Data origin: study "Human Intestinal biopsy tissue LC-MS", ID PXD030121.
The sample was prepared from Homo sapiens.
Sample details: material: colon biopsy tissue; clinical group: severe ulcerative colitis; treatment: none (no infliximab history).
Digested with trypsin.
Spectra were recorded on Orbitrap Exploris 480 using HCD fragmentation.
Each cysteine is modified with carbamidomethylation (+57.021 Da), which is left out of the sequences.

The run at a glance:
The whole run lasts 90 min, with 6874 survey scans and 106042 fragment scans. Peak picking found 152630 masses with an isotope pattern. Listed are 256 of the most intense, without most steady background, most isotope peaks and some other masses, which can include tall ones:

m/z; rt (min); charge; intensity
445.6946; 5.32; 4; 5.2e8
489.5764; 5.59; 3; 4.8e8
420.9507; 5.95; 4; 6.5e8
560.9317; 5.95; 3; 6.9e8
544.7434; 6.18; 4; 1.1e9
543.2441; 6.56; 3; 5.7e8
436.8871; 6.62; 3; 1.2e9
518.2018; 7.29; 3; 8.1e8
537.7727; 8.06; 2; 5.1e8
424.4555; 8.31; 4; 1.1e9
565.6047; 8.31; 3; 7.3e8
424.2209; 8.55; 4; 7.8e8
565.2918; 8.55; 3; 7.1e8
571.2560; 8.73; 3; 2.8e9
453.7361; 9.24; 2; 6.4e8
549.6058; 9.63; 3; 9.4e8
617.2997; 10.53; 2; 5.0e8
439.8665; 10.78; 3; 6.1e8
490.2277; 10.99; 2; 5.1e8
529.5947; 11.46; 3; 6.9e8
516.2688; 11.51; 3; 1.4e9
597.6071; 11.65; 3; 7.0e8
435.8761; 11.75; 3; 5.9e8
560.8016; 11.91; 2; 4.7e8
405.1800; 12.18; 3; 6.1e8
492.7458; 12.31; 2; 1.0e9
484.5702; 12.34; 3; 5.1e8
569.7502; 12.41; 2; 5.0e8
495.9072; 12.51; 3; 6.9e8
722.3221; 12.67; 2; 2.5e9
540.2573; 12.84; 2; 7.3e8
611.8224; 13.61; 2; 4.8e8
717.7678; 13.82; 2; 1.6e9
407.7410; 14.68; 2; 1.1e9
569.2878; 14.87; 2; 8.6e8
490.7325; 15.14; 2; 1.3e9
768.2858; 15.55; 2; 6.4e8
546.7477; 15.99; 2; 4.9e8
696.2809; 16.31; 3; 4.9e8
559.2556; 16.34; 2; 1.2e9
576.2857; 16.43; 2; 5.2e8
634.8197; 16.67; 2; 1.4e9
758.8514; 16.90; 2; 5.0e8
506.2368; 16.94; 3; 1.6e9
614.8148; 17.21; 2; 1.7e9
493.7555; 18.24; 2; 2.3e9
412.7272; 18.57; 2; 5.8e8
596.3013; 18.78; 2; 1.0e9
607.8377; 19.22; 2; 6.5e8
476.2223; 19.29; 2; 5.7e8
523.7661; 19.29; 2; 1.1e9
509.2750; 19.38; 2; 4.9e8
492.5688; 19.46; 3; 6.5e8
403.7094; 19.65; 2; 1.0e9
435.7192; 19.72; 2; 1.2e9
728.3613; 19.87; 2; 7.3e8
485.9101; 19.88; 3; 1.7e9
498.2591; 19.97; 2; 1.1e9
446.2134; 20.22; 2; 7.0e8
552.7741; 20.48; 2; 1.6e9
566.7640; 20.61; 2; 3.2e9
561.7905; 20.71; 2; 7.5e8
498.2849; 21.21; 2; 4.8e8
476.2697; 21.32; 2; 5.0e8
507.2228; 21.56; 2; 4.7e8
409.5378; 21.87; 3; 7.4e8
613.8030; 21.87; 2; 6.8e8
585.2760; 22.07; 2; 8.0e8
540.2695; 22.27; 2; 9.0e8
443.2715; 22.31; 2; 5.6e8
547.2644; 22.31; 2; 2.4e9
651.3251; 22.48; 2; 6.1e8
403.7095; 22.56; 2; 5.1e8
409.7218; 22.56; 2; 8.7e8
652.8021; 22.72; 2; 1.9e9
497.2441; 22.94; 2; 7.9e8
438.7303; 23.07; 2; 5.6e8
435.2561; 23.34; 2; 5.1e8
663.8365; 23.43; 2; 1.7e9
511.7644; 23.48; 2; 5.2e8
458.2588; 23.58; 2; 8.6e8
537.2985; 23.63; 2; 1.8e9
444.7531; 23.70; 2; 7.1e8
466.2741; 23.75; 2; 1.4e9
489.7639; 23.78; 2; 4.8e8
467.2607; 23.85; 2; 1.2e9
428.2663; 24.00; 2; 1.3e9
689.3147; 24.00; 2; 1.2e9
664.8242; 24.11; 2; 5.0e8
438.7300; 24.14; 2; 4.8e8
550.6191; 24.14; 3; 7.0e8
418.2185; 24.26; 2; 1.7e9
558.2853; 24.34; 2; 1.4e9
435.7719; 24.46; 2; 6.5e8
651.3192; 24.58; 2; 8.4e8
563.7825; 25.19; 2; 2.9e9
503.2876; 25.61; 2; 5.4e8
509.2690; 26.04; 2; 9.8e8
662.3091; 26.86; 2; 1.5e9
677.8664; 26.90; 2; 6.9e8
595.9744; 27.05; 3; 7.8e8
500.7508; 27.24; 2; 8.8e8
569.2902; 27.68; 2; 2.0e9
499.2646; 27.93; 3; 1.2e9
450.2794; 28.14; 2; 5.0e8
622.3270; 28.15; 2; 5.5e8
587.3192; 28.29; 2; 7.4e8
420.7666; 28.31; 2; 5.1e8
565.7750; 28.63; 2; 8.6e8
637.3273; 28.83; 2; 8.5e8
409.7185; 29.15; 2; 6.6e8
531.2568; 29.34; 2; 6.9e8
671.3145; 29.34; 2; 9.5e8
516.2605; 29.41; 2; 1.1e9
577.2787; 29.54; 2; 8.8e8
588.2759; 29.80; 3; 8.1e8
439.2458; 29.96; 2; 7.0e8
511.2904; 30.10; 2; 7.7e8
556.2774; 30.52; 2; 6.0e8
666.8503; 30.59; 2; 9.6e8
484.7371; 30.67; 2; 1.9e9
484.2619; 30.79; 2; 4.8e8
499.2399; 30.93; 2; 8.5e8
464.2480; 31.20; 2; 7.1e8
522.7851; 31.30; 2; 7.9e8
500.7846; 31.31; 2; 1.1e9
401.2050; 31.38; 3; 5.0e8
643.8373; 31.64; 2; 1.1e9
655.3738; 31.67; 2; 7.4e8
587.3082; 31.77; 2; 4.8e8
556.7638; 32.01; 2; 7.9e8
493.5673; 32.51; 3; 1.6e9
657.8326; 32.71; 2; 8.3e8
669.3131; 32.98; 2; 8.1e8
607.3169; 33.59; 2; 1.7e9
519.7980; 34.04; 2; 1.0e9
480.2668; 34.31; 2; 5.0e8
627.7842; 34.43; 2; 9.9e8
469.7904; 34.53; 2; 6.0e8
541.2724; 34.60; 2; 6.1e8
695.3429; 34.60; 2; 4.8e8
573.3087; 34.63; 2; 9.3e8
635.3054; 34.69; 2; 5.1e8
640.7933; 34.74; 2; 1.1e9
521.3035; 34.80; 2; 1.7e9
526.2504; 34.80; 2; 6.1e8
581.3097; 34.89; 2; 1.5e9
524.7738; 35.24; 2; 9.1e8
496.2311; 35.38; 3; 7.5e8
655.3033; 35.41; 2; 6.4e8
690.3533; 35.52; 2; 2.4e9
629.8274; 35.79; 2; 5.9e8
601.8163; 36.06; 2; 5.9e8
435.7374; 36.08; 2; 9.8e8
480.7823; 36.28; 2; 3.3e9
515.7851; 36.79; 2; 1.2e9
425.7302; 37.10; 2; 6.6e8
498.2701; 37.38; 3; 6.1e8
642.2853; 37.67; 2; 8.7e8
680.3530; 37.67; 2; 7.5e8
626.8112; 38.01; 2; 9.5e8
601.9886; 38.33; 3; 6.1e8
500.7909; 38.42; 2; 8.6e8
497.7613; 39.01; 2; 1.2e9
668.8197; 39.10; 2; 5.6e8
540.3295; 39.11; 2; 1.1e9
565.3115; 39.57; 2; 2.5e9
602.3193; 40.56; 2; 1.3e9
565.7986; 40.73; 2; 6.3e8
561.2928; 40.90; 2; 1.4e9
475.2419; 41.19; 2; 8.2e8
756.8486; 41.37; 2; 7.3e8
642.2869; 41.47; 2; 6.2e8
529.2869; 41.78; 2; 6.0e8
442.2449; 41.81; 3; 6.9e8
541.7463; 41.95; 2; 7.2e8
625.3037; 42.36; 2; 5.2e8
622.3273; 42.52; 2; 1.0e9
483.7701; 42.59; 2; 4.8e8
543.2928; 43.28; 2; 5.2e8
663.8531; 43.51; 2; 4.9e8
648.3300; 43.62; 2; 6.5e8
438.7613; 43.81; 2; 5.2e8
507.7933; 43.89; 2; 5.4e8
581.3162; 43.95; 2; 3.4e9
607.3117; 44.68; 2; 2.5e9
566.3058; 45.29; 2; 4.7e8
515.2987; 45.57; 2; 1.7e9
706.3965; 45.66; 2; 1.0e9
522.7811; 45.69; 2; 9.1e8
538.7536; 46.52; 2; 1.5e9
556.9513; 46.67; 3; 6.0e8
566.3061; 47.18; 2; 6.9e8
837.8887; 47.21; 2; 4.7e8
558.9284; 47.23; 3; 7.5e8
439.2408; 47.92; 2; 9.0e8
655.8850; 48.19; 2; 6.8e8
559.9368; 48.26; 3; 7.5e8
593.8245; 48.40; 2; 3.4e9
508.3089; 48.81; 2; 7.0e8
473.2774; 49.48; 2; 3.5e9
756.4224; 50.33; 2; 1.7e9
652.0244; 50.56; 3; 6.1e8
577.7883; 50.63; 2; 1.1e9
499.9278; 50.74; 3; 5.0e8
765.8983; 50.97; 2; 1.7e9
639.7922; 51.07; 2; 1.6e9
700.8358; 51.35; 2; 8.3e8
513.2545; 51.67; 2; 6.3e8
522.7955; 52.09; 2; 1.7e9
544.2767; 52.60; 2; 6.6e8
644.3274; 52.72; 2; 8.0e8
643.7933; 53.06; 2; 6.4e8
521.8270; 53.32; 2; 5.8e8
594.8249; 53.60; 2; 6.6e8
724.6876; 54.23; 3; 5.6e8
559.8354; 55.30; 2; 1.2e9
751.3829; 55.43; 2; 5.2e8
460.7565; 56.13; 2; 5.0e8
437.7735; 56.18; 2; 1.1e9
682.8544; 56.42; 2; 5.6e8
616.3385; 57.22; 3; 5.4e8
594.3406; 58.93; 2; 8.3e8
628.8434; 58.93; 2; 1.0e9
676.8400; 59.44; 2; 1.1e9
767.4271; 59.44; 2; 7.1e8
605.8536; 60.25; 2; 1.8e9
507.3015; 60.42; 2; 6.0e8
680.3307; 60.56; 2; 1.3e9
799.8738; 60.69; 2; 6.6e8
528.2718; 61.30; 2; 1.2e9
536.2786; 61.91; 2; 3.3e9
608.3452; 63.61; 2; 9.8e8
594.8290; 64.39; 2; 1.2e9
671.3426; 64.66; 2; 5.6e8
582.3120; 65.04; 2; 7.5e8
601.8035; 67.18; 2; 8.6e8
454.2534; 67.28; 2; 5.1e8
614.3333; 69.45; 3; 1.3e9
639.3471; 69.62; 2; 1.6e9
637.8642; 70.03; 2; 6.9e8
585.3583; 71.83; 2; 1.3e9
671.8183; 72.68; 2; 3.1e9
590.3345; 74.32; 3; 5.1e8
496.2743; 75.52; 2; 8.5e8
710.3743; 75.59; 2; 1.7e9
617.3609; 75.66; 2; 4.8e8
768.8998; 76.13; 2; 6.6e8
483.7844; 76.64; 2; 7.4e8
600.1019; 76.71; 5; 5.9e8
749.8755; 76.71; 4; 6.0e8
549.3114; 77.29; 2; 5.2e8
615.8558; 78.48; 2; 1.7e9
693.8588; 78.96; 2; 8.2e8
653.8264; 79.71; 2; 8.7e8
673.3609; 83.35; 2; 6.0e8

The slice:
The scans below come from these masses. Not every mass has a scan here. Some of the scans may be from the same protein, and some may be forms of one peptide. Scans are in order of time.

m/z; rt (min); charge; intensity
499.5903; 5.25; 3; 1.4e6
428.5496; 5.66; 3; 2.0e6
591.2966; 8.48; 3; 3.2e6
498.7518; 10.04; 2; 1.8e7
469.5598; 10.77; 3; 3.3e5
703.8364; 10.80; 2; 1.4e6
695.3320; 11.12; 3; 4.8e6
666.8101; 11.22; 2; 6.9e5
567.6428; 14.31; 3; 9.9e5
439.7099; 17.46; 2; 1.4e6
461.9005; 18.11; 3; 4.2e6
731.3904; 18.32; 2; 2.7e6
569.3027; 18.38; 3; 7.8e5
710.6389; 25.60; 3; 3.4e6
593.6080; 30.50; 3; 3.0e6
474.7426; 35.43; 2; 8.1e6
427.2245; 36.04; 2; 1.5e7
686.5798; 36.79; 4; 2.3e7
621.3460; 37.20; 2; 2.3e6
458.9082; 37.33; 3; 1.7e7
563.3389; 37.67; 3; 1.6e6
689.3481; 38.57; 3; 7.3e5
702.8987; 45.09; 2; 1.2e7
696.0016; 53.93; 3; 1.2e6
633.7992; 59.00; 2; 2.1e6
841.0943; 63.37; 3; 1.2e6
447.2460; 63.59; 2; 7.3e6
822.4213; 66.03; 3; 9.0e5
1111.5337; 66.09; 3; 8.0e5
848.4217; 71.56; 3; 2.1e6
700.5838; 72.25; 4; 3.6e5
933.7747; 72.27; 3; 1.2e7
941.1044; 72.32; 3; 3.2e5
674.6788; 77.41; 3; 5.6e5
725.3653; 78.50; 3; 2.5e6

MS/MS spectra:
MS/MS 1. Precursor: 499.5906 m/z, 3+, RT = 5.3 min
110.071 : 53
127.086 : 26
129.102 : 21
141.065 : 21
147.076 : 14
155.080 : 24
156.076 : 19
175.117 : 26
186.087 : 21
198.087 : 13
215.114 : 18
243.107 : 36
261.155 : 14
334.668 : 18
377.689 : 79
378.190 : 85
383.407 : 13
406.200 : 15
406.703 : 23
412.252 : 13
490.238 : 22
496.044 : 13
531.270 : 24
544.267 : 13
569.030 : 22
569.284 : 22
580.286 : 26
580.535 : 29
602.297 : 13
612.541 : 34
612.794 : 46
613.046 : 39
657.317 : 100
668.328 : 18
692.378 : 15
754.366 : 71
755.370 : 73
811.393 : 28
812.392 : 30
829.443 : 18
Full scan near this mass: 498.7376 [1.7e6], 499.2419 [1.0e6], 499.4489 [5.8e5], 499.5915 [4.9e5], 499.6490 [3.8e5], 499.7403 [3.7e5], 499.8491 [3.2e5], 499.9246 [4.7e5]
Peptide matches:
1. GRPGPVAGHHQMPR | 0.90
Fragment matches:
ion	m/z
immonium H	110.071
y1	175.117
y5²⁺	334.668
y4	531.270
y5	668.328
b8	692.378
b9	829.443

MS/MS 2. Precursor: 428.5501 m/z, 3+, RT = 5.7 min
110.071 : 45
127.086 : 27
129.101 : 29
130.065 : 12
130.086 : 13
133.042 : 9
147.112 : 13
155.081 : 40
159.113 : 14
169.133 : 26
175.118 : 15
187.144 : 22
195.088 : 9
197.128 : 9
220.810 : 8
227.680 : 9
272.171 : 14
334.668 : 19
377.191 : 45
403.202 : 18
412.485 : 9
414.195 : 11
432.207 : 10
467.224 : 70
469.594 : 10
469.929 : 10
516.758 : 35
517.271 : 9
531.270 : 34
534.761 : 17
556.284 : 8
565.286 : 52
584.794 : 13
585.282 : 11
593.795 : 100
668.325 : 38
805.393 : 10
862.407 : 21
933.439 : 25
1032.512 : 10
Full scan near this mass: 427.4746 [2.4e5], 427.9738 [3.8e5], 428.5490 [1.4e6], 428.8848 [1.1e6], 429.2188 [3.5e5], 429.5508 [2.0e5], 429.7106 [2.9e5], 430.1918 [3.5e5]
Relative to scan 1, this peptide measures about 213.12 Da lighter. Recurring here: scan 1's y1, y4, y5 and y5²⁺.
Peptide matches:
1. PGPVAGHHQMPR | 0.99
Fragment matches:
ion	m/z
immonium H	110.071
a2	127.086
b2	155.081
internal-PV-CO	169.133
y1	175.118
internal-GH	195.088
internal-PV	197.128
y2	272.171
y5²⁺	334.668
b8²⁺	377.191
y6²⁺	403.202
y8²⁺	467.224
y9²⁺	516.758
y4	531.270
y10²⁺	565.286
y11-NH3²⁺	585.282
y11²⁺	593.795
y5	668.325
y6	805.393
y7	862.407
y8	933.439
y9	1032.512

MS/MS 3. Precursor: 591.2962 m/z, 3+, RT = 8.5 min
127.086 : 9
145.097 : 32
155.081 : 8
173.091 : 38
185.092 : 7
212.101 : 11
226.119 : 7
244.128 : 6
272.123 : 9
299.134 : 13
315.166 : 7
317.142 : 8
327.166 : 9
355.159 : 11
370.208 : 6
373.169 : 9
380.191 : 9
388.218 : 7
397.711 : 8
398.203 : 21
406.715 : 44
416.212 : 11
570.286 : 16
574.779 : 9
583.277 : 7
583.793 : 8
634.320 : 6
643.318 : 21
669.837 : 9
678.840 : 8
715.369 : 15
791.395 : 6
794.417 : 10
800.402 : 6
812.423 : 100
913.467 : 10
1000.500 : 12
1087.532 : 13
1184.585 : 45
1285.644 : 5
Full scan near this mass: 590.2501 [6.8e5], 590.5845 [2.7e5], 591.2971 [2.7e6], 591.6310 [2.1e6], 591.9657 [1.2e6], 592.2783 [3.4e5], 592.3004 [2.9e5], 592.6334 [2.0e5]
Peptide matches:
1. ATGSVATPSSTPGTAHTTK | 0.99
Fragment matches:
ion	m/z
a2	145.097
b2-H2O	155.081
b2	173.091
internal-PS	185.092
b3-H2O	212.101
internal-GSV-H2O	226.119
internal-GSV	244.128
internal-PSS	272.123
b4-H2O	299.134
internal-GSVA	315.166
b4	317.142
internal-PGTA	327.166
internal-TPSS	373.169
a5	388.218
y8-H2O²⁺	397.711
b5-H2O	398.203
y8²⁺	406.715
b5	416.212
b7-H2O	570.286
y12-H2O²⁺	583.793
y13-H2O²⁺	634.320
y13²⁺	643.318
y14-H2O²⁺	669.837
y14²⁺	678.840
y7	715.369
y17-H2O²⁺	791.395
y8-H2O	794.417
y17²⁺	800.402
y8	812.423
y9	913.467
y10	1000.500
y11	1087.532
y12	1184.585

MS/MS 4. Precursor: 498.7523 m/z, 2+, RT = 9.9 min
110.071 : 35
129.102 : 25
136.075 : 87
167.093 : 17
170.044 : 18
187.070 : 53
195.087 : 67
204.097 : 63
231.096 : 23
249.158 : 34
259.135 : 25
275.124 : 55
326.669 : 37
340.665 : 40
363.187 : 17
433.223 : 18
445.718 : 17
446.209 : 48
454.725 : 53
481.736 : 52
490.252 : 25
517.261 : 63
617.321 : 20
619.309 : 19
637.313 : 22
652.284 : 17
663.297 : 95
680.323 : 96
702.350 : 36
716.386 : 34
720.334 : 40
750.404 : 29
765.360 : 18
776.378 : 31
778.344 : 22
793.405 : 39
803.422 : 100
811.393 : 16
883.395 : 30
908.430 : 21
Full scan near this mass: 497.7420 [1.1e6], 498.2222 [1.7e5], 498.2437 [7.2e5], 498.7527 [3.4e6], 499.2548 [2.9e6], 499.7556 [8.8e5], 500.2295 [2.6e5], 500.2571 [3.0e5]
Peptide matches:
1. HHAK(carb)YLNA | 0.90
Fragment matches:
ion	m/z
immonium H	110.071
immonium Y	136.075
y2-NH3	187.070
y2	204.097
b4²⁺	259.135
b2	275.124
b5²⁺	340.665
b7-NH3²⁺	445.718
b4	517.261
b5-NH3	663.297
b5	680.323
b6-NH3	776.378
b6	793.405

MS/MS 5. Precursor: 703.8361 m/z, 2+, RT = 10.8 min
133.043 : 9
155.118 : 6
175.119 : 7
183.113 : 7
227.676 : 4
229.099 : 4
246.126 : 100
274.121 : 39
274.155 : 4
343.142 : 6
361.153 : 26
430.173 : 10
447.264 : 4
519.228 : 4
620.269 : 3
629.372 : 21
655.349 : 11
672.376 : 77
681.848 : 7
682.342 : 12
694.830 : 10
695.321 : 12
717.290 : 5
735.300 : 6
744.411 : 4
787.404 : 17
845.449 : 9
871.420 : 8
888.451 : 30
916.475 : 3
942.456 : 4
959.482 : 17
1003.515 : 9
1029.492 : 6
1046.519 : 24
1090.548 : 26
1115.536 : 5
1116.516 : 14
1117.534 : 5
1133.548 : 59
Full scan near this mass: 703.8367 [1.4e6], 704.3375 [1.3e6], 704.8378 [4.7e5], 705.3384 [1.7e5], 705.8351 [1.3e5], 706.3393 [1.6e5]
Peptide matches:
1. CLSSATDPQTK(carb)R | 0.90
Fragment matches:
ion	m/z
a1	133.043
y1	175.119
a2	246.126
b2	274.121
b3-H2O	343.142
b3	361.153
b4-H2O	430.173
y3	447.264
b6	620.269
y5-NH3	655.349
y5	672.376
prec-H2O²⁺	694.830
prec-NH3²⁺	695.321
b7-H2O	717.290
b7	735.300
y6	787.404
y7-NH3	871.420
y7	888.451
y8-NH3	942.456
y8	959.482
y9-NH3	1029.492
y9	1046.519
y10-H2O	1115.536
y10-NH3	1116.516
y10	1133.548

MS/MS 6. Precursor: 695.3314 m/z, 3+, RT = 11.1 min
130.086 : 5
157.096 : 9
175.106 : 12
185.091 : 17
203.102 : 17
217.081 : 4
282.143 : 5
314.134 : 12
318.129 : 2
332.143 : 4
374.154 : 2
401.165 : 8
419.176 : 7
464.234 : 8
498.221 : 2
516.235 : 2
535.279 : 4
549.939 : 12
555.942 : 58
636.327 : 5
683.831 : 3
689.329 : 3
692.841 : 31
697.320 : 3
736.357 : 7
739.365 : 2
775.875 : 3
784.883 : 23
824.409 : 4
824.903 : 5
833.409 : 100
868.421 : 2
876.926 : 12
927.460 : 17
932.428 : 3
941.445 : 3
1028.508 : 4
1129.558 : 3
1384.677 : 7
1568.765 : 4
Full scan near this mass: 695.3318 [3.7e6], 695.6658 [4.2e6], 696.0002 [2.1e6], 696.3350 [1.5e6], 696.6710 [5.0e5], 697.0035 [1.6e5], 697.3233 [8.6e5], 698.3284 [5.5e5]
Peptide matches:
1. TTESPPSPGTTTPGHTTATSR | 0.99
Fragment matches:
ion	m/z
a2	175.106
b2-H2O	185.091
b2	203.102
internal-ES	217.081
internal-SPP	282.143
b3-H2O	314.134
internal-TES	318.129
b3	332.143
b4-H2O	401.165
b4	419.176
y9²⁺	464.234
b5-H2O	498.221
y5	535.279
y6	636.327
y14-H2O²⁺	683.831
prec-H2O³⁺	689.329
y14²⁺	692.841
y15²⁺	736.357
y16-H2O²⁺	775.875
y16²⁺	784.883
y17-H2O²⁺	824.409
y17-NH3²⁺	824.903
y17²⁺	833.409
y18²⁺	876.926
y9	927.460
y19²⁺	941.445
y10	1028.508
y11	1129.558
y14	1384.677
y16	1568.765

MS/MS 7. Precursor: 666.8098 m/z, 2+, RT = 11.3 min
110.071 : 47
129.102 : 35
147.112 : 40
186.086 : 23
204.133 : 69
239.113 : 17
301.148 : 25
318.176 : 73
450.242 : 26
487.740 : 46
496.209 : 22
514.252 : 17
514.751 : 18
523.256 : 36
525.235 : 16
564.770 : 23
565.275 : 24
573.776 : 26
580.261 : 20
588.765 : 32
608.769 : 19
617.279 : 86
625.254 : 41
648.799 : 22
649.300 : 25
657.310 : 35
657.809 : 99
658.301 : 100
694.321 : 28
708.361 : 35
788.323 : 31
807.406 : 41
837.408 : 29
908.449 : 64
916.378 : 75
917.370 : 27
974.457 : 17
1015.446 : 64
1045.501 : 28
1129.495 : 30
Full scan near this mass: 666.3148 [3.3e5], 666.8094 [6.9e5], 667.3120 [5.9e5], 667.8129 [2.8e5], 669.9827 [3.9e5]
Peptide matches:
1. VGSDHEYQVNGK | 0.99
Fragment matches:
ion	m/z
immonium H	110.071
a2	129.102
y1	147.112
y2	204.133
y3-NH3	301.148
y3	318.176
y8²⁺	487.740
b5	496.209
y10-NH3²⁺	580.261
y10²⁺	588.765
y11-NH3²⁺	608.769
y11²⁺	617.279
b6	625.254
prec-H2O²⁺	657.809
prec-NH3²⁺	658.301
y6	708.361
b7	788.323
y7	837.408
b8	916.378
y8	974.457
b9	1015.446
b10	1129.495

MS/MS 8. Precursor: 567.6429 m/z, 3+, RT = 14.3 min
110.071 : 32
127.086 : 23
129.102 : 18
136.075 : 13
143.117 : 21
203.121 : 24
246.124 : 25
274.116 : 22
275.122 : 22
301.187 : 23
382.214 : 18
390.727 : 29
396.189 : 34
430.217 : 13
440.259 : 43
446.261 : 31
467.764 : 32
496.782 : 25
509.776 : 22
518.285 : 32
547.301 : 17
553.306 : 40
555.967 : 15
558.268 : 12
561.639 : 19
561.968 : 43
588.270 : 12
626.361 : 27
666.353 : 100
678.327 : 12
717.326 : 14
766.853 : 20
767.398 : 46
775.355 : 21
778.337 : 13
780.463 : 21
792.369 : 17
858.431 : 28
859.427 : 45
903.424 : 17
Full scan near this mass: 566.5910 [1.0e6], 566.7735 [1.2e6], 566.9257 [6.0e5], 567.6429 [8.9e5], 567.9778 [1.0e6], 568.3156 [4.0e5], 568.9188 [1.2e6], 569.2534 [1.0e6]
Peptide matches:
1. RAEVLGHK(carb)TPEPAPR | 0.40
Fragment matches:
ion	m/z
immonium H	110.071
b7²⁺	382.214
y4	440.259
b8²⁺	467.764
b9-NH3²⁺	509.776
b9²⁺	518.285
prec-H2O³⁺	561.639
prec-NH3³⁺	561.968
b6	626.361
y6	666.353
y7	767.398

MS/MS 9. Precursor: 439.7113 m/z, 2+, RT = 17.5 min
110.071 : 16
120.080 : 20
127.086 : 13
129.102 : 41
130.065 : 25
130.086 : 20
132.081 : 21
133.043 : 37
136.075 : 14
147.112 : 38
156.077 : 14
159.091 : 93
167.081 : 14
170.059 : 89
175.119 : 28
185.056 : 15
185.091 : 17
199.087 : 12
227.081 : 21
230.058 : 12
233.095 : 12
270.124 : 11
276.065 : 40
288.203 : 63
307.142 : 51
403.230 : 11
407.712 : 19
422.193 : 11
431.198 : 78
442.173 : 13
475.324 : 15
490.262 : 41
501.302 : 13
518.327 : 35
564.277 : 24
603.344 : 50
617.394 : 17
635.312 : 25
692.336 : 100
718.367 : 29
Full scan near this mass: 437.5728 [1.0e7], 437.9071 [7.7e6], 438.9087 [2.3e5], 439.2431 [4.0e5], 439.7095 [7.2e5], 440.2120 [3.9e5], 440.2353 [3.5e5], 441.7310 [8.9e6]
Peptide matches:
1. WGAGSICK | 0.99
Fragment matches:
ion	m/z
y1-H2O	129.102
y1-NH3	130.086
immonium C(cam)	133.043
y1	147.112
immonium W	159.091
y2	307.142
prec-NH3²⁺	431.198
y5	564.277
y6	635.312
y7	692.336

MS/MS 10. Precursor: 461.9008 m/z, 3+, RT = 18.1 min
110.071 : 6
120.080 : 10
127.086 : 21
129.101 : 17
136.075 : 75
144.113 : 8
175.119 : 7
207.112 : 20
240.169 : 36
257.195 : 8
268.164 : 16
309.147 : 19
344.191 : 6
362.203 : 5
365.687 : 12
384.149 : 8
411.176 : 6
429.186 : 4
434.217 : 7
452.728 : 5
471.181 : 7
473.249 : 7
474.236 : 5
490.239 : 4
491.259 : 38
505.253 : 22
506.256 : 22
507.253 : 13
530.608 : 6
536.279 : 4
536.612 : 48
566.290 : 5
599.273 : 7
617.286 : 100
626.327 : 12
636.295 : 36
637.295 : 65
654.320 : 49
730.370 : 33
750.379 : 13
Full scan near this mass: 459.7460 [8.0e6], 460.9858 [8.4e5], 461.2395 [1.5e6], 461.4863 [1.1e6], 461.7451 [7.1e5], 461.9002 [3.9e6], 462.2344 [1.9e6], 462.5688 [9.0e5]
Peptide matches:
1. KAFSGYLGT(-h2o)DQSK | 0.20
2. KAFSGYLGTD(-h2o)QSK | 0.15
Too few site-determining ions to place the modification firmly.
Fragment matches for the leading candidate:
ion	m/z
immonium F	120.080
y1-H2O	129.101
immonium Y	136.075
y6²⁺	309.147
y3-H2O	344.191
y3	362.203
y7²⁺	365.687
internal-GT(-h2o)DQ	384.149
b5-H2O	473.249
b5-NH3	474.236
b5	491.259
y6-H2O	599.273
y6	617.286
a6	626.327
b6-NH3	637.295
b6	654.320
y7	730.370
b7-NH3	750.379

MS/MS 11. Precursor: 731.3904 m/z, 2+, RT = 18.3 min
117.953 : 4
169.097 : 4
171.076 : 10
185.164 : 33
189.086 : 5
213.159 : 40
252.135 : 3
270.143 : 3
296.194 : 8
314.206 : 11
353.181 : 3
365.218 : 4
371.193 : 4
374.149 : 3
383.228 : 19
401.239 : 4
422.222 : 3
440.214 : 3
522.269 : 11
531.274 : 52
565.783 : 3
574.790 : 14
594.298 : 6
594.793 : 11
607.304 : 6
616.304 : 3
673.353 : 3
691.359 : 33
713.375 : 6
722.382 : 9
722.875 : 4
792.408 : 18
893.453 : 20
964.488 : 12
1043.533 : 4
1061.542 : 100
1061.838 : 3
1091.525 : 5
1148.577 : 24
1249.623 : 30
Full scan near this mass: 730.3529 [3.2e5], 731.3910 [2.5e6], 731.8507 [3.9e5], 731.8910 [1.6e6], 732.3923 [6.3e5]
Peptide matches:
1. VLTSPATTPTATSSK | 0.99
Fragment matches:
ion	m/z
internal-PA	169.097
internal-TS-H2O	171.076
a2	185.164
internal-TS	189.086
b2	213.159
internal-PAT-H2O	252.135
internal-PAT	270.143
b3-H2O	296.194
b3	314.206
internal-PATT	371.193
b4-H2O	383.228
b4	401.239
y4	422.222
y11-H2O²⁺	522.269
y11²⁺	531.274
y12-H2O²⁺	565.783
y12²⁺	574.790
y13-H2O²⁺	616.304
y7-H2O	673.353
y7	691.359
prec-H2O²⁺	722.382
prec-NH3²⁺	722.875
y8	792.408
y9	893.453
y10	964.488
y11-H2O	1043.533
y11	1061.542
y12	1148.577
y13	1249.623

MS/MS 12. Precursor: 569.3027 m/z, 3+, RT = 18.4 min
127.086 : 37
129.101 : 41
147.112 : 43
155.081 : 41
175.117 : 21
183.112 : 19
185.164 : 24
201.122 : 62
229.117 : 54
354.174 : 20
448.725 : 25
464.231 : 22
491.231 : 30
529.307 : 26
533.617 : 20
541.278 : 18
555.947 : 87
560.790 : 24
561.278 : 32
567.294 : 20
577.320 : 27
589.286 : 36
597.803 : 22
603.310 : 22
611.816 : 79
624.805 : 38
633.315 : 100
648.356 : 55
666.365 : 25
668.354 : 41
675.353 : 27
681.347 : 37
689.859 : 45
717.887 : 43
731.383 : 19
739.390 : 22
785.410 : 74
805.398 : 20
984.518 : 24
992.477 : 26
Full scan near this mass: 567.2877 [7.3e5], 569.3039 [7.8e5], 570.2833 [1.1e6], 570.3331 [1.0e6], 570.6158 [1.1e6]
Peptide matches:
1. EVVIAQNDK(carb)HTGPVR | 0.85
Fragment matches:
ion	m/z
y1	175.117
a2	201.122
b2	229.117
y5	529.307
y10-NH3²⁺	589.286
y10²⁺	597.803
y11-NH3²⁺	624.805
y11²⁺	633.315
y6-H2O	648.356
y6	666.365
y12-NH3²⁺	681.347
y12²⁺	689.859
y13²⁺	739.390

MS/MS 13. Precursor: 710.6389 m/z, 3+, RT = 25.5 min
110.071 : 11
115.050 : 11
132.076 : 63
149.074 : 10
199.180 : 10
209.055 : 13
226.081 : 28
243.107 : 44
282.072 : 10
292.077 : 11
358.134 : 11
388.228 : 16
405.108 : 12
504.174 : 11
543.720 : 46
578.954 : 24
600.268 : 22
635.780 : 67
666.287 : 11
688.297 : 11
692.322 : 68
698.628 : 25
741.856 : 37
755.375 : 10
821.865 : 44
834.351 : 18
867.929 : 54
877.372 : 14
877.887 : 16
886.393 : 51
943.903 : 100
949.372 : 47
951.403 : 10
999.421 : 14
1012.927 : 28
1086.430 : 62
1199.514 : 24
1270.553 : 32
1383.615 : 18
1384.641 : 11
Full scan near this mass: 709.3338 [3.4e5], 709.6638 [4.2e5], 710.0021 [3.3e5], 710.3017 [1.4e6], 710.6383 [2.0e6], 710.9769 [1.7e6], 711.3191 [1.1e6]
Peptide matches: unidentified

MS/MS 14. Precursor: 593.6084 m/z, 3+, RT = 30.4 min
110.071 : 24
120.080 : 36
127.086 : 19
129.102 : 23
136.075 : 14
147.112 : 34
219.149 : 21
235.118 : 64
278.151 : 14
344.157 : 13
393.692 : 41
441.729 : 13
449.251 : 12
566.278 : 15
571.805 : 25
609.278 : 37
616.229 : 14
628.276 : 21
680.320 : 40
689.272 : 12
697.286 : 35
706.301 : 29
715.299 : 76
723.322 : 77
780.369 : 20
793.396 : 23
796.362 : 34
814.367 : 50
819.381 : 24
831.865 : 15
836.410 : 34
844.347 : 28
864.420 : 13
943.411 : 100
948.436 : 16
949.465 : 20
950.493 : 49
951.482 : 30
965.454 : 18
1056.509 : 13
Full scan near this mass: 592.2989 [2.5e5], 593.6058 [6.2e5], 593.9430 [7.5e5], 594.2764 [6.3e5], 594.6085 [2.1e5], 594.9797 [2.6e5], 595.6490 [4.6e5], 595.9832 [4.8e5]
Peptide matches:
1. VFEHDSVELNCK(carb)MK | 0.90
Fragment matches:
ion	m/z
immonium H	110.071
immonium F	120.080
y1-H2O	129.102
y1	147.112
a2	219.149
y2	278.151
y3	449.251
y4	609.278
b6-H2O	697.286
y5-NH3	706.301
b6	715.299
y5	723.322
b7-H2O	796.362
b7	814.367
y6-NH3	819.381
y13-NH3²⁺	831.865
y6	836.410
b8	943.411
y7	965.454

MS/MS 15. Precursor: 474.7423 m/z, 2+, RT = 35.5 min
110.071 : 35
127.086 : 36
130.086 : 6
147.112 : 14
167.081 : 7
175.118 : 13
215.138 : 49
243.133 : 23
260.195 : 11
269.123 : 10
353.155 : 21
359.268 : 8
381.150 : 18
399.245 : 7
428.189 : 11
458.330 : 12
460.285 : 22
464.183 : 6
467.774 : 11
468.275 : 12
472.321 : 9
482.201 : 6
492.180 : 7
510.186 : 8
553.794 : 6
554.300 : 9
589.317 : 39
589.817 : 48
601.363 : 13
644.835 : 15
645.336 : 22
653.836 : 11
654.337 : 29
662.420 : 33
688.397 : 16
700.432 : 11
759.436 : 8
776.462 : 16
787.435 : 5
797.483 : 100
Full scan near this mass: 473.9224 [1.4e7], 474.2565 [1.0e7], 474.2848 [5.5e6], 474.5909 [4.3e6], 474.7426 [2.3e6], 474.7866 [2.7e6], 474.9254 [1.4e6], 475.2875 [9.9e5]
Peptide matches:
1. EMDLSVVR | 0.60
Fragment matches:
ion	m/z
y1	175.118
y4	460.285
y6	688.397
Likely also present: LEAGDHPVELLAR, 3+, precursor 473.92. Ions: b2 243.133, y4 472.321, y5 601.363, y6 700.432, y7 797.483

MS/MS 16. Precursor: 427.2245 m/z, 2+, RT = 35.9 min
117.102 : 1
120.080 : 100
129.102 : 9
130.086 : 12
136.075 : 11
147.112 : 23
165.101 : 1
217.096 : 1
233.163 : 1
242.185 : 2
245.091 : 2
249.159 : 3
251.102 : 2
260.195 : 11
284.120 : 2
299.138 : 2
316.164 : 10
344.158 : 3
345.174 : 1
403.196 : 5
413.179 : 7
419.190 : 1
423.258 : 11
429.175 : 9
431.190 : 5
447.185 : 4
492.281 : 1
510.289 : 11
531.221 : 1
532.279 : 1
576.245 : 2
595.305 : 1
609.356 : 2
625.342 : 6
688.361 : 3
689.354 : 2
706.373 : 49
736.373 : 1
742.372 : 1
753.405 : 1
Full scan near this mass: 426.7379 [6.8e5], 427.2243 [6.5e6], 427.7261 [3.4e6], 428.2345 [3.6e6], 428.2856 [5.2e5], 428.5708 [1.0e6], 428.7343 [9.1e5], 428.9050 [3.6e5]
Peptide matches:
1. FPADYIK | 0.85
Fragment matches:
ion	m/z
immonium F	120.080
y1-H2O	129.102
y1-NH3	130.086
immonium Y	136.075
y1	147.112
y2-H2O	242.185
y2	260.195
b3	316.164
y6-NH3²⁺	345.174
a4	403.196
b4-H2O	413.179
y3	423.258
b4	431.190
internal-PADY	447.185
b5-H2O	576.245
y6-H2O	688.361
y6	706.373

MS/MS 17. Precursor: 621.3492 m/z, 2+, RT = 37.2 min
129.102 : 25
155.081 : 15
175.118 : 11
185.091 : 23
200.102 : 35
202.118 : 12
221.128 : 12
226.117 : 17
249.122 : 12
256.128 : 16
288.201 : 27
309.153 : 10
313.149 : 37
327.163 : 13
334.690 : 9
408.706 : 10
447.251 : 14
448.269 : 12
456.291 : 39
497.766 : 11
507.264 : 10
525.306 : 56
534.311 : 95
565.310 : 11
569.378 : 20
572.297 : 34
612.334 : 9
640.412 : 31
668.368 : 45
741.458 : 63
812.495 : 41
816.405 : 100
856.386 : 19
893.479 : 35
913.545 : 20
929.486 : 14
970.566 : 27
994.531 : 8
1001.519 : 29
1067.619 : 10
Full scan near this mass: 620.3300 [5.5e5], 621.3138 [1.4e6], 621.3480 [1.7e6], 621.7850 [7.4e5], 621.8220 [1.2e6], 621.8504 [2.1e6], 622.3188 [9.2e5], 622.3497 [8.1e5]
Peptide matches:
1. SSPGTATALPALR | 0.90
Fragment matches:
ion	m/z
internal-PG	155.081
y1	175.118
internal-SP	185.091
internal-PGT	256.128
y2	288.201
internal-PGTA	327.163
y9-H2O²⁺	448.269
y4	456.291
y11-H2O²⁺	525.306
y11²⁺	534.311
y5	569.378
prec-H2O²⁺	612.334
y6	640.412
y7	741.458
y8	812.495
y9	913.545
y10	970.566
y11	1067.619

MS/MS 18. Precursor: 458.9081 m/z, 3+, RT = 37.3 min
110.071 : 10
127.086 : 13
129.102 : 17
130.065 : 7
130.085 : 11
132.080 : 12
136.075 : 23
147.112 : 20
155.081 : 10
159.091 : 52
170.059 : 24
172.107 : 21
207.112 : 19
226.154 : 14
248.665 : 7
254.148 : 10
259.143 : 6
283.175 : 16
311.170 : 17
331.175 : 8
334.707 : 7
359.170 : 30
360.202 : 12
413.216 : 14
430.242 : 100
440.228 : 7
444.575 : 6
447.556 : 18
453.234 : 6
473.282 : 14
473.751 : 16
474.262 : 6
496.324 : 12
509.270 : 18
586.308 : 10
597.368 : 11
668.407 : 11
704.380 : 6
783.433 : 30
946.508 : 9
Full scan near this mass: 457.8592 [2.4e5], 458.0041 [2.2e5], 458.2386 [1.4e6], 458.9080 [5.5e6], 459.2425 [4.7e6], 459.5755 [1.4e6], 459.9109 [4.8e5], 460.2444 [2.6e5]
Peptide matches:
1. WK(carb)AYDATHLVK | 0.85
Fragment matches:
ion	m/z
immonium H	110.071
y1-H2O	129.102
y1-NH3	130.085
immonium Y	136.075
y1	147.112
immonium W	159.091
y4²⁺	248.665
y6²⁺	334.707
prec-NH3³⁺	453.234
y8²⁺	473.751
y4	496.324
y9²⁺	509.270
y10-NH3²⁺	586.308
y5	597.368
y6	668.407
y7	783.433

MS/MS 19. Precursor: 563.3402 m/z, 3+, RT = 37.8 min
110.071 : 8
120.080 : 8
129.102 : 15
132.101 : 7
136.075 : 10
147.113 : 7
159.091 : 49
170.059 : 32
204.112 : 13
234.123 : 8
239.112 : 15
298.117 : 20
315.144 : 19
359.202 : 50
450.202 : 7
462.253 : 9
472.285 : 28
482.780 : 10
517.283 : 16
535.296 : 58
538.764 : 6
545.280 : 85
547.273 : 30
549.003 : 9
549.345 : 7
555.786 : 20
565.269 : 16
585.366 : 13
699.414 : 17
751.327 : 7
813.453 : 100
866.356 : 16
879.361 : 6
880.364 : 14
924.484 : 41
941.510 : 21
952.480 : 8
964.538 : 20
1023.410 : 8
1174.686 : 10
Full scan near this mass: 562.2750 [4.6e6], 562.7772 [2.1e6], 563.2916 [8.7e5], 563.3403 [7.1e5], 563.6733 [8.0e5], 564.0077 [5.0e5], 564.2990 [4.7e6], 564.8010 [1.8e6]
Peptide matches:
1. ITK(carb)KPIPDEHLILK | 0.25
2. ITKK(carb)PIPDEHLILK | 0.10
Too few site-determining ions to place the modification firmly.
Fragment matches for the leading candidate:
ion	m/z
immonium H	110.071
y1-H2O	129.102
y1	147.113
y8²⁺	482.780
y8	964.538
y10	1174.686

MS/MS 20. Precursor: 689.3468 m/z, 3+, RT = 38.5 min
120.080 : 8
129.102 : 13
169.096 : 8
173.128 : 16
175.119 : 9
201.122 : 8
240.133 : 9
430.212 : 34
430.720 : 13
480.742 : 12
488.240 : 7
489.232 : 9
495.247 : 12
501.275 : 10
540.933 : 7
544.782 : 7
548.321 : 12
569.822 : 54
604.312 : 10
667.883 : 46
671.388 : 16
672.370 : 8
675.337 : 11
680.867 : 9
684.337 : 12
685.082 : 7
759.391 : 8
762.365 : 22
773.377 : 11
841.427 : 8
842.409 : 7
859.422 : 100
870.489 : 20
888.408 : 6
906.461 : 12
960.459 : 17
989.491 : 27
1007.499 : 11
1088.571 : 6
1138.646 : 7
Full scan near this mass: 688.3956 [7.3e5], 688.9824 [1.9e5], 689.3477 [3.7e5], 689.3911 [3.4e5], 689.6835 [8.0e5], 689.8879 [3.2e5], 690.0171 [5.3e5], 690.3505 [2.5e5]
Peptide matches:
1. VPTTTTTGFTVTPSSSPGTAR | 0.90
Fragment matches:
ion	m/z
immonium F	120.080
internal-TV-CO	173.128
y1	175.119
internal-TV	201.122
y9²⁺	430.212
y10²⁺	480.742
y5	501.275
y7	675.337
b8	759.391
y8	762.365
y9-H2O	841.427
y9-NH3	842.409
y9	859.422
b9	906.461
y10	960.459
b10-H2O	989.491
b10	1007.499
b11-H2O	1088.571

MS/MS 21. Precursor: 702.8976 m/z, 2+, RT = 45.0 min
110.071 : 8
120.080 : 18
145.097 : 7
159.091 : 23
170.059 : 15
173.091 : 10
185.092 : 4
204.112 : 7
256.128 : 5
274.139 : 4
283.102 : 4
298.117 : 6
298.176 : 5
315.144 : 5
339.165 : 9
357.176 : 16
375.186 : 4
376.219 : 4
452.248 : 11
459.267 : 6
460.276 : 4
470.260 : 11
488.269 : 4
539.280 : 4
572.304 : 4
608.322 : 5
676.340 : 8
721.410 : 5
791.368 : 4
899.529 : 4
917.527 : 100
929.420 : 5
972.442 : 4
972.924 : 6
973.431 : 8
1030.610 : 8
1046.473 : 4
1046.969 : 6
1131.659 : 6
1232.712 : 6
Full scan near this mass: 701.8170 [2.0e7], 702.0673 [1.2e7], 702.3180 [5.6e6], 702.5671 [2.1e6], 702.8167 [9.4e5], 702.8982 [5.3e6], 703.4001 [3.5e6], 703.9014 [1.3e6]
Peptide matches:
1. TATTLPVLTSTATK | 0.90
Fragment matches:
ion	m/z
a2	145.097
b2	173.091
b3-H2O	256.128
b3	274.139
b4-H2O	357.176
b4	375.186
y9²⁺	459.267
a5	460.276
b5-H2O	470.260
b5	488.269
y6	608.322
y7	721.410
y9	917.527
y10	1030.610
y11	1131.659
y12	1232.712

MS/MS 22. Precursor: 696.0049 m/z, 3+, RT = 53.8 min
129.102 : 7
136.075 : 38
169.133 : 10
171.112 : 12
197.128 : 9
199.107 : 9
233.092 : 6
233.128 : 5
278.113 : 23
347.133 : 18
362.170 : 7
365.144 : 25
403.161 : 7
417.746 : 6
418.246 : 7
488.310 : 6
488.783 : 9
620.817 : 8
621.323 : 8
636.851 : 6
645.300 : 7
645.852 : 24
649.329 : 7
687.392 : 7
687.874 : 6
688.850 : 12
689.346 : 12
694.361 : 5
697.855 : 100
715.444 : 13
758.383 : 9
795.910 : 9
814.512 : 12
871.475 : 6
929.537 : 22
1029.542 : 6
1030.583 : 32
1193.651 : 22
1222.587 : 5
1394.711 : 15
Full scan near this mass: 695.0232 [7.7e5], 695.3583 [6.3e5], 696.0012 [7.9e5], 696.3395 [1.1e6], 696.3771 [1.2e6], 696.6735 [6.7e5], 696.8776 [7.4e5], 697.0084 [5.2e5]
Peptide matches:
1. YNSMPVPGPNGTILMETHK | 0.99
Fragment matches:
ion	m/z
y1-H2O	129.102
immonium Y	136.075
internal-PV-CO	169.133
internal-PV	197.128
b2	278.113
b3-H2O	347.133
b3	365.144
y11²⁺	620.817
y11²⁺ M+1	621.323
y5	645.300
y12²⁺	649.329
y13-H2O²⁺	688.850
y13-NH3²⁺	689.346
y13²⁺	697.855
y6	758.383
y15²⁺	795.910
y7	871.475
y9	1029.542
y13	1394.711
Likely also present: TPYTDVNIVTIR, 2+, precursor 696.38. Ions: b2 199.107, b3 362.170, y6 715.444, y7 814.512, y8 929.537, y9 1030.583, y10 1193.651

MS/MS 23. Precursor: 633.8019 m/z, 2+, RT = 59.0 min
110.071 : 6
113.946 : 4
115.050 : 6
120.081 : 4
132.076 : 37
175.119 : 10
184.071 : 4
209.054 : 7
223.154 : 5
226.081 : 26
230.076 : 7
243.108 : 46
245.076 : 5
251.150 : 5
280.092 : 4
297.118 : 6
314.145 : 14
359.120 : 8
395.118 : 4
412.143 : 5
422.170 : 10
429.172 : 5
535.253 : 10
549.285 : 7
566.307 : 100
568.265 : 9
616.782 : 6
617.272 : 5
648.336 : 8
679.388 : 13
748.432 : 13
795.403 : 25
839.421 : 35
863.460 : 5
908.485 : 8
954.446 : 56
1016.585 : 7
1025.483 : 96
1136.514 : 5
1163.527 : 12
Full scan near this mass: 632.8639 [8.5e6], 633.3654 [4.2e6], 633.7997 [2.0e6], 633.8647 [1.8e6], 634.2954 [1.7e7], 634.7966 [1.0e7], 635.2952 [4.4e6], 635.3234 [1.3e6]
Peptide matches:
1. GGDEIFLLCDK | 0.90
Fragment matches:
ion	m/z
b2	115.050
immonium F	120.081
b3	230.076
b4	359.120
y3	422.170
y4	535.253
y9-NH3²⁺	568.265
y5	648.336
y6	795.403
y7	908.485
Likely also present: NQADCIPFFR, 2+, precursor 634.30. Ions: y1 175.119, b2 243.108, b3 314.145, b4 429.172, y4 566.307, y5 679.388, y6 839.421, y7 954.446, y8 1025.483

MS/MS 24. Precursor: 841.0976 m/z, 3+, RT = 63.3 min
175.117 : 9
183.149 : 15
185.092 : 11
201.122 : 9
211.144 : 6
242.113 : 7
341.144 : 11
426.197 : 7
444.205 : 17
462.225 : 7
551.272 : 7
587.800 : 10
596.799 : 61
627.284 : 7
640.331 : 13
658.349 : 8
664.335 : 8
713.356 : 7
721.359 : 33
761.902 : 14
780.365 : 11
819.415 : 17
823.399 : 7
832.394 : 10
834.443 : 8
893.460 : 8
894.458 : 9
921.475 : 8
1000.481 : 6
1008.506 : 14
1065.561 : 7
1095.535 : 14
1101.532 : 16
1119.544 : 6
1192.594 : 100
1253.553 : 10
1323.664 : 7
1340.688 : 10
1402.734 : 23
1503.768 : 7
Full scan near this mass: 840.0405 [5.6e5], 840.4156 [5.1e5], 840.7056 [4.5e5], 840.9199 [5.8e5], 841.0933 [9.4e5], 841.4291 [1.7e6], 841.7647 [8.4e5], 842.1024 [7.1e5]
Peptide matches:
1. STATTPTATSVTPIPSSSLGTTWTR | 0.99
Fragment matches:
ion	m/z
y1	175.117
internal-PI-CO	183.149
internal-PS	185.092
internal-VT	201.122
internal-PI	211.144
b3-H2O	242.113
b5-H2O	444.205
b5	462.225
y11-H2O²⁺	587.800
y11²⁺	596.799
y5	664.335
y6	721.359
b9	832.394
y7	834.443
y8	921.475
b11-H2O	1000.481
y9	1008.506
y10	1095.535
b12-H2O	1101.532
b12	1119.544
y11	1192.594
y13	1402.734
y14	1503.768

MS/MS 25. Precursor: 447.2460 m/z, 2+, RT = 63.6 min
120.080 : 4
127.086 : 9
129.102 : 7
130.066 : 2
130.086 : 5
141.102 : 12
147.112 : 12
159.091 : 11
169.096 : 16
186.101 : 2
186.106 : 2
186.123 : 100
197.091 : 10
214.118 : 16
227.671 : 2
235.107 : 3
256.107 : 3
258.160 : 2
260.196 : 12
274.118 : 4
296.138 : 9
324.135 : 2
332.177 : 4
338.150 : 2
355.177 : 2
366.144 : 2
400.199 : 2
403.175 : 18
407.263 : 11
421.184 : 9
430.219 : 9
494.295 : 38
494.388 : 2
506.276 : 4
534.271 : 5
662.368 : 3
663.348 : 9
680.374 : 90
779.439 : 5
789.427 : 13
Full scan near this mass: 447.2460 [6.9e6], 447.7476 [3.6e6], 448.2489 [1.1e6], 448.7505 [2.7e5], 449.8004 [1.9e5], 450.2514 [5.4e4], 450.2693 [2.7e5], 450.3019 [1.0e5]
Peptide matches:
1. NVWSFLK | 0.99
Fragment matches:
ion	m/z
immonium F	120.080
y1-H2O	129.102
y1-NH3	130.086
y1	147.112
immonium W	159.091
a2	186.123
b2-NH3	197.091
b2	214.118
internal-SF	235.107
internal-WS-H2O	256.107
y2	260.196
internal-WS	274.118
y5-NH3²⁺	332.177
b3	400.199
internal-WSF-H2O	403.175
y3	407.263
internal-WSF	421.184
y4	494.295
internal-WSFL	534.271
y5-H2O	662.368
y5-NH3	663.348
y5	680.374
y6	779.439

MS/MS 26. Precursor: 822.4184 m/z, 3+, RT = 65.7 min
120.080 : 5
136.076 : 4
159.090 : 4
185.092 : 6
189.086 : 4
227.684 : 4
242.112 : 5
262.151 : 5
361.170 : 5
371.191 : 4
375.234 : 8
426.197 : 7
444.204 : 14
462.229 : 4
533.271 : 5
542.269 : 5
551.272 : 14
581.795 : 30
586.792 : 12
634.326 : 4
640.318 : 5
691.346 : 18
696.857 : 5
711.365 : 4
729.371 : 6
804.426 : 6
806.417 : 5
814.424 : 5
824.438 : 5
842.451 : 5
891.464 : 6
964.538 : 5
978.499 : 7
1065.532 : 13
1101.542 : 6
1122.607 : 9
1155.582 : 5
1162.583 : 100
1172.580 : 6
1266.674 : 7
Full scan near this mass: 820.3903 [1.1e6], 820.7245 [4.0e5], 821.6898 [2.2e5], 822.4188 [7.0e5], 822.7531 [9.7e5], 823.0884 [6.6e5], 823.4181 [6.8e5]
Peptide matches:
1. STATTPTATSVTAIPSSSLGTAWTR | 0.90
Fragment matches:
ion	m/z
immonium W	159.090
internal-PS	185.092
b2	189.086
b3-H2O	242.112
b4	361.170
internal-ATTP	371.191
b5-H2O	444.204
y10²⁺	533.271
y11²⁺	581.795
y5	634.326
y6	691.346
y7	804.426
y8	891.464
y9	978.499
y10	1065.532
b12-H2O	1101.542
y11	1162.583
b13-H2O	1172.580

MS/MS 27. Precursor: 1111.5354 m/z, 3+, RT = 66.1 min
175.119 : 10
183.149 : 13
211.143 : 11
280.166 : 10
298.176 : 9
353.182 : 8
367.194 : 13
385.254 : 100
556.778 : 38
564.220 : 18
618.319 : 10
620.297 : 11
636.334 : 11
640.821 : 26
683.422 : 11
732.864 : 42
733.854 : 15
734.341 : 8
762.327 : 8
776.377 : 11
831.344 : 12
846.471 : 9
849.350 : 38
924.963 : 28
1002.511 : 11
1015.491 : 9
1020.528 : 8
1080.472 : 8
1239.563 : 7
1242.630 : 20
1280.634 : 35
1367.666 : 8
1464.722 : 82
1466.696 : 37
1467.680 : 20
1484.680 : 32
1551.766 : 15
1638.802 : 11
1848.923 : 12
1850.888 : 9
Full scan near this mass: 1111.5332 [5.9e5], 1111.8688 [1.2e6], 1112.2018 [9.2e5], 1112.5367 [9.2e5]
Peptide matches:
1. FQGACPTSPPPVSSAPLSSPSPAPGCDNAIPLR | 0.90
Fragment matches:
ion	m/z
y1	175.119
internal-PL-CO	183.149
internal-PL	211.143
internal-PLS-H2O	280.166
internal-PLS	298.176
internal-PSPA	353.182
y3	385.254
y10²⁺	556.778
b5	564.220
y12²⁺	640.821
y6	683.422
y14²⁺	732.864
b7	762.327
y15²⁺	776.377
b8-H2O	831.344
b8	849.350
y18²⁺	924.963
y9	1015.491
b12	1239.563
y25²⁺	1242.630
y12	1280.634
y13	1367.666
y14	1464.722
b15	1484.680
y15	1551.766
y16	1638.802
y18	1848.923
b19-H2O	1850.888

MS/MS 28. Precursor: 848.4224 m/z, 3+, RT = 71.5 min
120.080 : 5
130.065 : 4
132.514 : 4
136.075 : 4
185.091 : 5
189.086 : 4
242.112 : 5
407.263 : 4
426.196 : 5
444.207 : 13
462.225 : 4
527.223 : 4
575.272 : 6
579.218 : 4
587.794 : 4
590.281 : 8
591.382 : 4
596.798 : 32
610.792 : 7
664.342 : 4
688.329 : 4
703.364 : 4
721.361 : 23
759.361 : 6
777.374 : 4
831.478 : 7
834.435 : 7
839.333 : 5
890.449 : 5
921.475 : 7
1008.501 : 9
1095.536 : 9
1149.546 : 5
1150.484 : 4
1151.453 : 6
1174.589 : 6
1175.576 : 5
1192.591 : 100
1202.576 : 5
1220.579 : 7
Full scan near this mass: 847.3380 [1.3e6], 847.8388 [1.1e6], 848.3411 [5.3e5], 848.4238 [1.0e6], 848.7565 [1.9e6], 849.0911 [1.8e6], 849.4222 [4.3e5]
Peptide matches:
1. STATTPTATSFTAIPSSSLGTTWTR | 0.90
Fragment matches:
ion	m/z
immonium F	120.080
internal-PS	185.091
b2	189.086
b3-H2O	242.112
b5-H2O	444.207
y11-H2O²⁺	587.794
y11²⁺	596.798
y5	664.342
y6	721.361
y7	834.435
y8	921.475
y9	1008.501
y10	1095.536
b12-H2O	1149.546
y11-H2O	1174.589
y11-NH3	1175.576
y11	1192.591
b13-H2O	1220.579

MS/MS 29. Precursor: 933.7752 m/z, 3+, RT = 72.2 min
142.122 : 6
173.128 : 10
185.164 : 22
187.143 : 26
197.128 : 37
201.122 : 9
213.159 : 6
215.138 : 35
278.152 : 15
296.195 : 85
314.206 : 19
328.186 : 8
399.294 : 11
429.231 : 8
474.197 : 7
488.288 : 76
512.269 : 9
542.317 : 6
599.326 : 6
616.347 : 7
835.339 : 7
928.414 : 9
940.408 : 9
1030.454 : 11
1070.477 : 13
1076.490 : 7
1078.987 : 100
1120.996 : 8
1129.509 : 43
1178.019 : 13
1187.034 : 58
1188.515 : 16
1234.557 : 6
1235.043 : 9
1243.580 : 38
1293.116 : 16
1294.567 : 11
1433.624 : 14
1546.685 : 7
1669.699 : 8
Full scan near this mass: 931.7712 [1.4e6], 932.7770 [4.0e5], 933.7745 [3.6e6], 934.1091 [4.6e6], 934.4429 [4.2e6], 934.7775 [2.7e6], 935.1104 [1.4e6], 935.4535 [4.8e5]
Peptide matches:
1. LTVIDTPGFGDHINNENCWQPIMK | 0.99
Fragment matches:
ion	m/z
internal-TV-CO	173.128
internal-VI-CO	185.164
a2	187.143
b2-H2O	197.128
internal-TV	201.122
internal-VI	213.159
b2	215.138
y2	278.152
b3-H2O	296.195
b3	314.206
internal-VID	328.186
internal-TVID	429.231
internal-PGFGD	474.197
y4	488.288
b5	542.317
y5-NH3	599.326
y5	616.347
y15²⁺	928.414
y17²⁺	1030.454
y18-NH3²⁺	1070.477
y8	1076.490
y18²⁺	1078.987
y19-NH3²⁺	1120.996
y19²⁺	1129.509
y20-H2O²⁺	1178.019
y20²⁺	1187.034
y9-NH3	1188.515
y21-H2O²⁺	1234.557
y21-NH3²⁺	1235.043
y11	1433.624

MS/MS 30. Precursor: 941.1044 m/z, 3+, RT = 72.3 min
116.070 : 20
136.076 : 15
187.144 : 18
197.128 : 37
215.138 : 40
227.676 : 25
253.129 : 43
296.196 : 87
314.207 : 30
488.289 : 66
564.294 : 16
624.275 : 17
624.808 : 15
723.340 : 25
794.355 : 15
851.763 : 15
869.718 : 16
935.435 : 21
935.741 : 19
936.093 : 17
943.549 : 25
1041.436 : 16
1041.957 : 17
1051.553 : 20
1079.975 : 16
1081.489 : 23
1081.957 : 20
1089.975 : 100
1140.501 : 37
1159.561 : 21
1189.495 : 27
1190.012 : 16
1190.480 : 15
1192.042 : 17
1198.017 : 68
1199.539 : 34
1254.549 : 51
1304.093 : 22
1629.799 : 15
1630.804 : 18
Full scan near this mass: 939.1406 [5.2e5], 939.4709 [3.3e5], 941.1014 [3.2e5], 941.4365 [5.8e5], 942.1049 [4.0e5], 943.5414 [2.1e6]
Peptide matches:
1. LTVIDTPGFGDHINNENCWQPIMK with a sodium ion in place of a proton (+21.982 Da) (unlocalised) | 0.40
Fragment matches:
ion	m/z
a2	187.144
b2-H2O	197.128
b2	215.138
b3-H2O	296.196
b3	314.207
y4	488.289
prec-NH3³⁺	935.435
y17²⁺	1041.436
y18²⁺	1089.975
y19²⁺	1140.501
y20-NH3²⁺	1189.495
y20²⁺	1198.017
y21²⁺	1254.549
y22²⁺	1304.093

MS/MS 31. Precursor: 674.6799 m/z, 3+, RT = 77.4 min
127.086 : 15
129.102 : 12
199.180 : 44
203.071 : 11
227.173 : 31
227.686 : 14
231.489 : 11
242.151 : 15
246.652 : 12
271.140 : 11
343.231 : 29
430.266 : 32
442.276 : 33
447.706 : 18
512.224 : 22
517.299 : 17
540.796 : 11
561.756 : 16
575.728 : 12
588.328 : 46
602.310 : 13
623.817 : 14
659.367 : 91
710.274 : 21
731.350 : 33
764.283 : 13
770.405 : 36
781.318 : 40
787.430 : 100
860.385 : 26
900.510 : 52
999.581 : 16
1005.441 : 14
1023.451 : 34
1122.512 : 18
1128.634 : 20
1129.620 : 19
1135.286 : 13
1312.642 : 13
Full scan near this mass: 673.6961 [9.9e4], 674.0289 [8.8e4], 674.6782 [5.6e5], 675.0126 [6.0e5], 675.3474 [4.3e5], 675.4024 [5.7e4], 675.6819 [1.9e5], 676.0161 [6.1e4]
Peptide matches:
1. QMGYTEAIEVIQAASSPVK | 0.90
Fragment matches:
ion	m/z
y1-H2O	129.102
internal-IQ	242.151
internal-QAA	271.140
y3	343.231
y4	430.266
y5	517.299
y6	588.328
y7	659.367
b6	710.274
b7-NH3	764.283
y8-NH3	770.405
b7	781.318
y8	787.430
y9	900.510
y10	999.581
b9-H2O	1005.441
b9	1023.451
b10	1122.512
y11	1128.634

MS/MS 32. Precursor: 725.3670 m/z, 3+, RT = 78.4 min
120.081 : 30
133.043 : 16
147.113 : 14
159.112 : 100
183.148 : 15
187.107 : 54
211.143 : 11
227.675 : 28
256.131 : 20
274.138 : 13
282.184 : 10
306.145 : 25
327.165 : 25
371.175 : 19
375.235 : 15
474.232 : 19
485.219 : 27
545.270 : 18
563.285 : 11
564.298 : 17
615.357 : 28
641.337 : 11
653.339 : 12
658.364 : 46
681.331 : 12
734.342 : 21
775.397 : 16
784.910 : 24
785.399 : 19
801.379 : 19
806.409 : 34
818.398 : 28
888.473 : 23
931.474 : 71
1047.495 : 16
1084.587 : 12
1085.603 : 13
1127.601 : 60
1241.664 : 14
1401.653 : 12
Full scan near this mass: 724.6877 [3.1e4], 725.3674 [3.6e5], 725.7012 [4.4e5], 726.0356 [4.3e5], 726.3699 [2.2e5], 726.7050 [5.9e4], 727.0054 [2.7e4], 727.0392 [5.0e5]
Peptide matches:
1. SVSAFAPICNPVLCPWGK(carb)K | 0.90
Fragment matches:
ion	m/z
immonium F	120.081
immonium C(cam)	133.043
y1	147.113
a2	159.112
internal-PI-CO	183.148
b2	187.107
internal-PI	211.143
b3-H2O	256.131
b3	274.138
internal-SAF	306.145
b4-H2O	327.165
internal-PIC	371.175
y3	375.235
b5-H2O	474.232
internal-PICN	485.219
b6-H2O	545.270
b6	563.285
y9²⁺	564.298
y5-NH3	641.337
y5	658.364
y6-NH3	801.379
y13²⁺	806.409
y6	818.398
y7	931.474
b10	1047.495
y9	1127.601
y10	1241.664
y11	1401.653

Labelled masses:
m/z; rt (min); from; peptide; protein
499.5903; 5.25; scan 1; GRPGPVAGHHQMPR; SEC31A
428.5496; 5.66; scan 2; PGPVAGHHQMPR; SEC31A
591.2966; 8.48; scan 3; ATGSVATPSSTPGTAHTTK; MUC5B
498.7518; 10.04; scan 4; HHAK(carb)YLNA; ESD
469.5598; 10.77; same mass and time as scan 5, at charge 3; CLSSATDPQTK(carb)R; SEC31A
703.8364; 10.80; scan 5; CLSSATDPQTK(carb)R; SEC31A
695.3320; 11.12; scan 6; TTESPPSPGTTTPGHTTATSR; MUC5B
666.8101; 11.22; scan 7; VGSDHEYQVNGK; SEPTIN9
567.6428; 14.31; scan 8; RAEVLGHK(carb)TPEPAPR (only a guess); SEPTIN9, if the peptide is right
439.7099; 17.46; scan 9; WGAGSICK; FUCA2
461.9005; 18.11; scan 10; KAFSGYLGT(-h2o)DQSK (only a guess); ESD, if the peptide is right
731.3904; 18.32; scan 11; VLTSPATTPTATSSK; MUC5B
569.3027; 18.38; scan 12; EVVIAQNDK(carb)HTGPVR; SEC31A
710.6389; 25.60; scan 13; no label; -
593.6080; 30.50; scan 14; VFEHDSVELNCK(carb)MK; ESD
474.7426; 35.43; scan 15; EMDLSVVR (uncertain); NFKB1, if the peptide is right
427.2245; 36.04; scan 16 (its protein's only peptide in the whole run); FPADYIK; SETX (rests on one peptide)
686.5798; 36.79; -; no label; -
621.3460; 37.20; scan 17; SSPGTATALPALR; MUC5B
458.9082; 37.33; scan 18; WK(carb)AYDATHLVK; ESD
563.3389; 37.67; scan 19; ITK(carb)KPIPDEHLILK (only a guess); SEC31A, if the peptide is right
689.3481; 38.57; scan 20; VPTTTTTGFTVTPSSSPGTAR; MUC5B
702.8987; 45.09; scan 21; TATTLPVLTSTATK; MUC5B
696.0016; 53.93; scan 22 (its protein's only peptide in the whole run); YNSMPVPGPNGTILMETHK; SLC31A1 (rests on one peptide)
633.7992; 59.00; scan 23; GGDEIFLLCDK; RELA (or a close relative)
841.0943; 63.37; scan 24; STATTPTATSVTPIPSSSLGTTWTR; MUC5B
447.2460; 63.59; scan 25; NVWSFLK; SEC31A
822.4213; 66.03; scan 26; STATTPTATSVTAIPSSSLGTAWTR; MUC5B
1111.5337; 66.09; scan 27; FQGACPTSPPPVSSAPLSSPSPAPGCDNAIPLR; MUC5B
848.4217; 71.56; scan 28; STATTPTATSFTAIPSSSLGTTWTR; MUC5B
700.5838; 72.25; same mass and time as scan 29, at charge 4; LTVIDTPGFGDHINNENCWQPIMK; SEPTIN9
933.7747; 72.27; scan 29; LTVIDTPGFGDHINNENCWQPIMK; SEPTIN9
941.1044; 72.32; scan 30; LTVIDTPGFGDHINNENCWQPIMK + a sodium ion in place of a proton (+21.982 Da) (site open) (only a guess); SEPTIN9, if the peptide is right
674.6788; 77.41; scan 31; QMGYTEAIEVIQAASSPVK; NFKB1
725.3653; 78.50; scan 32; SVSAFAPICNPVLCPWGK(carb)K; ESD

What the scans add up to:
- Scans 1, 2, 5, 12 and 25: 5 peptides of Protein transport protein Sec31A (SEC31A, O94979). These scans cover residues 112-126, 472-478, 812-825 and 1130-1141 of its 1220 residues. Scan 19 may belong here too.
- Scans 3, 6, 11, 17, 20, 21, 24, 26, 27 and 28: 10 peptides of Mucin-5B (MUC5B, Q9HC84). These scans cover residues 1957-1994, 2032-2050, 2261-2281, 2527-2551, 3047-3060, 3227-3251, 3865-3885, 4281-4295 and 4982-5014 of its 5762 residues.
- Scans 4, 14, 18 and 32: 4 peptides of S-formylglutathione hydrolase (ESD, P10768). These scans cover residues 18-31, 168-186, 199-209 and 275-282 of its 282 residues. Scan 10 may belong here too.
- Scans 7 and 29: 2 peptides of Septin-9 (SEPTIN9, Q9UHD8). These scans cover residues 358-381 and 500-511 of its 586 residues. Scans 8 and 30 may belong here too.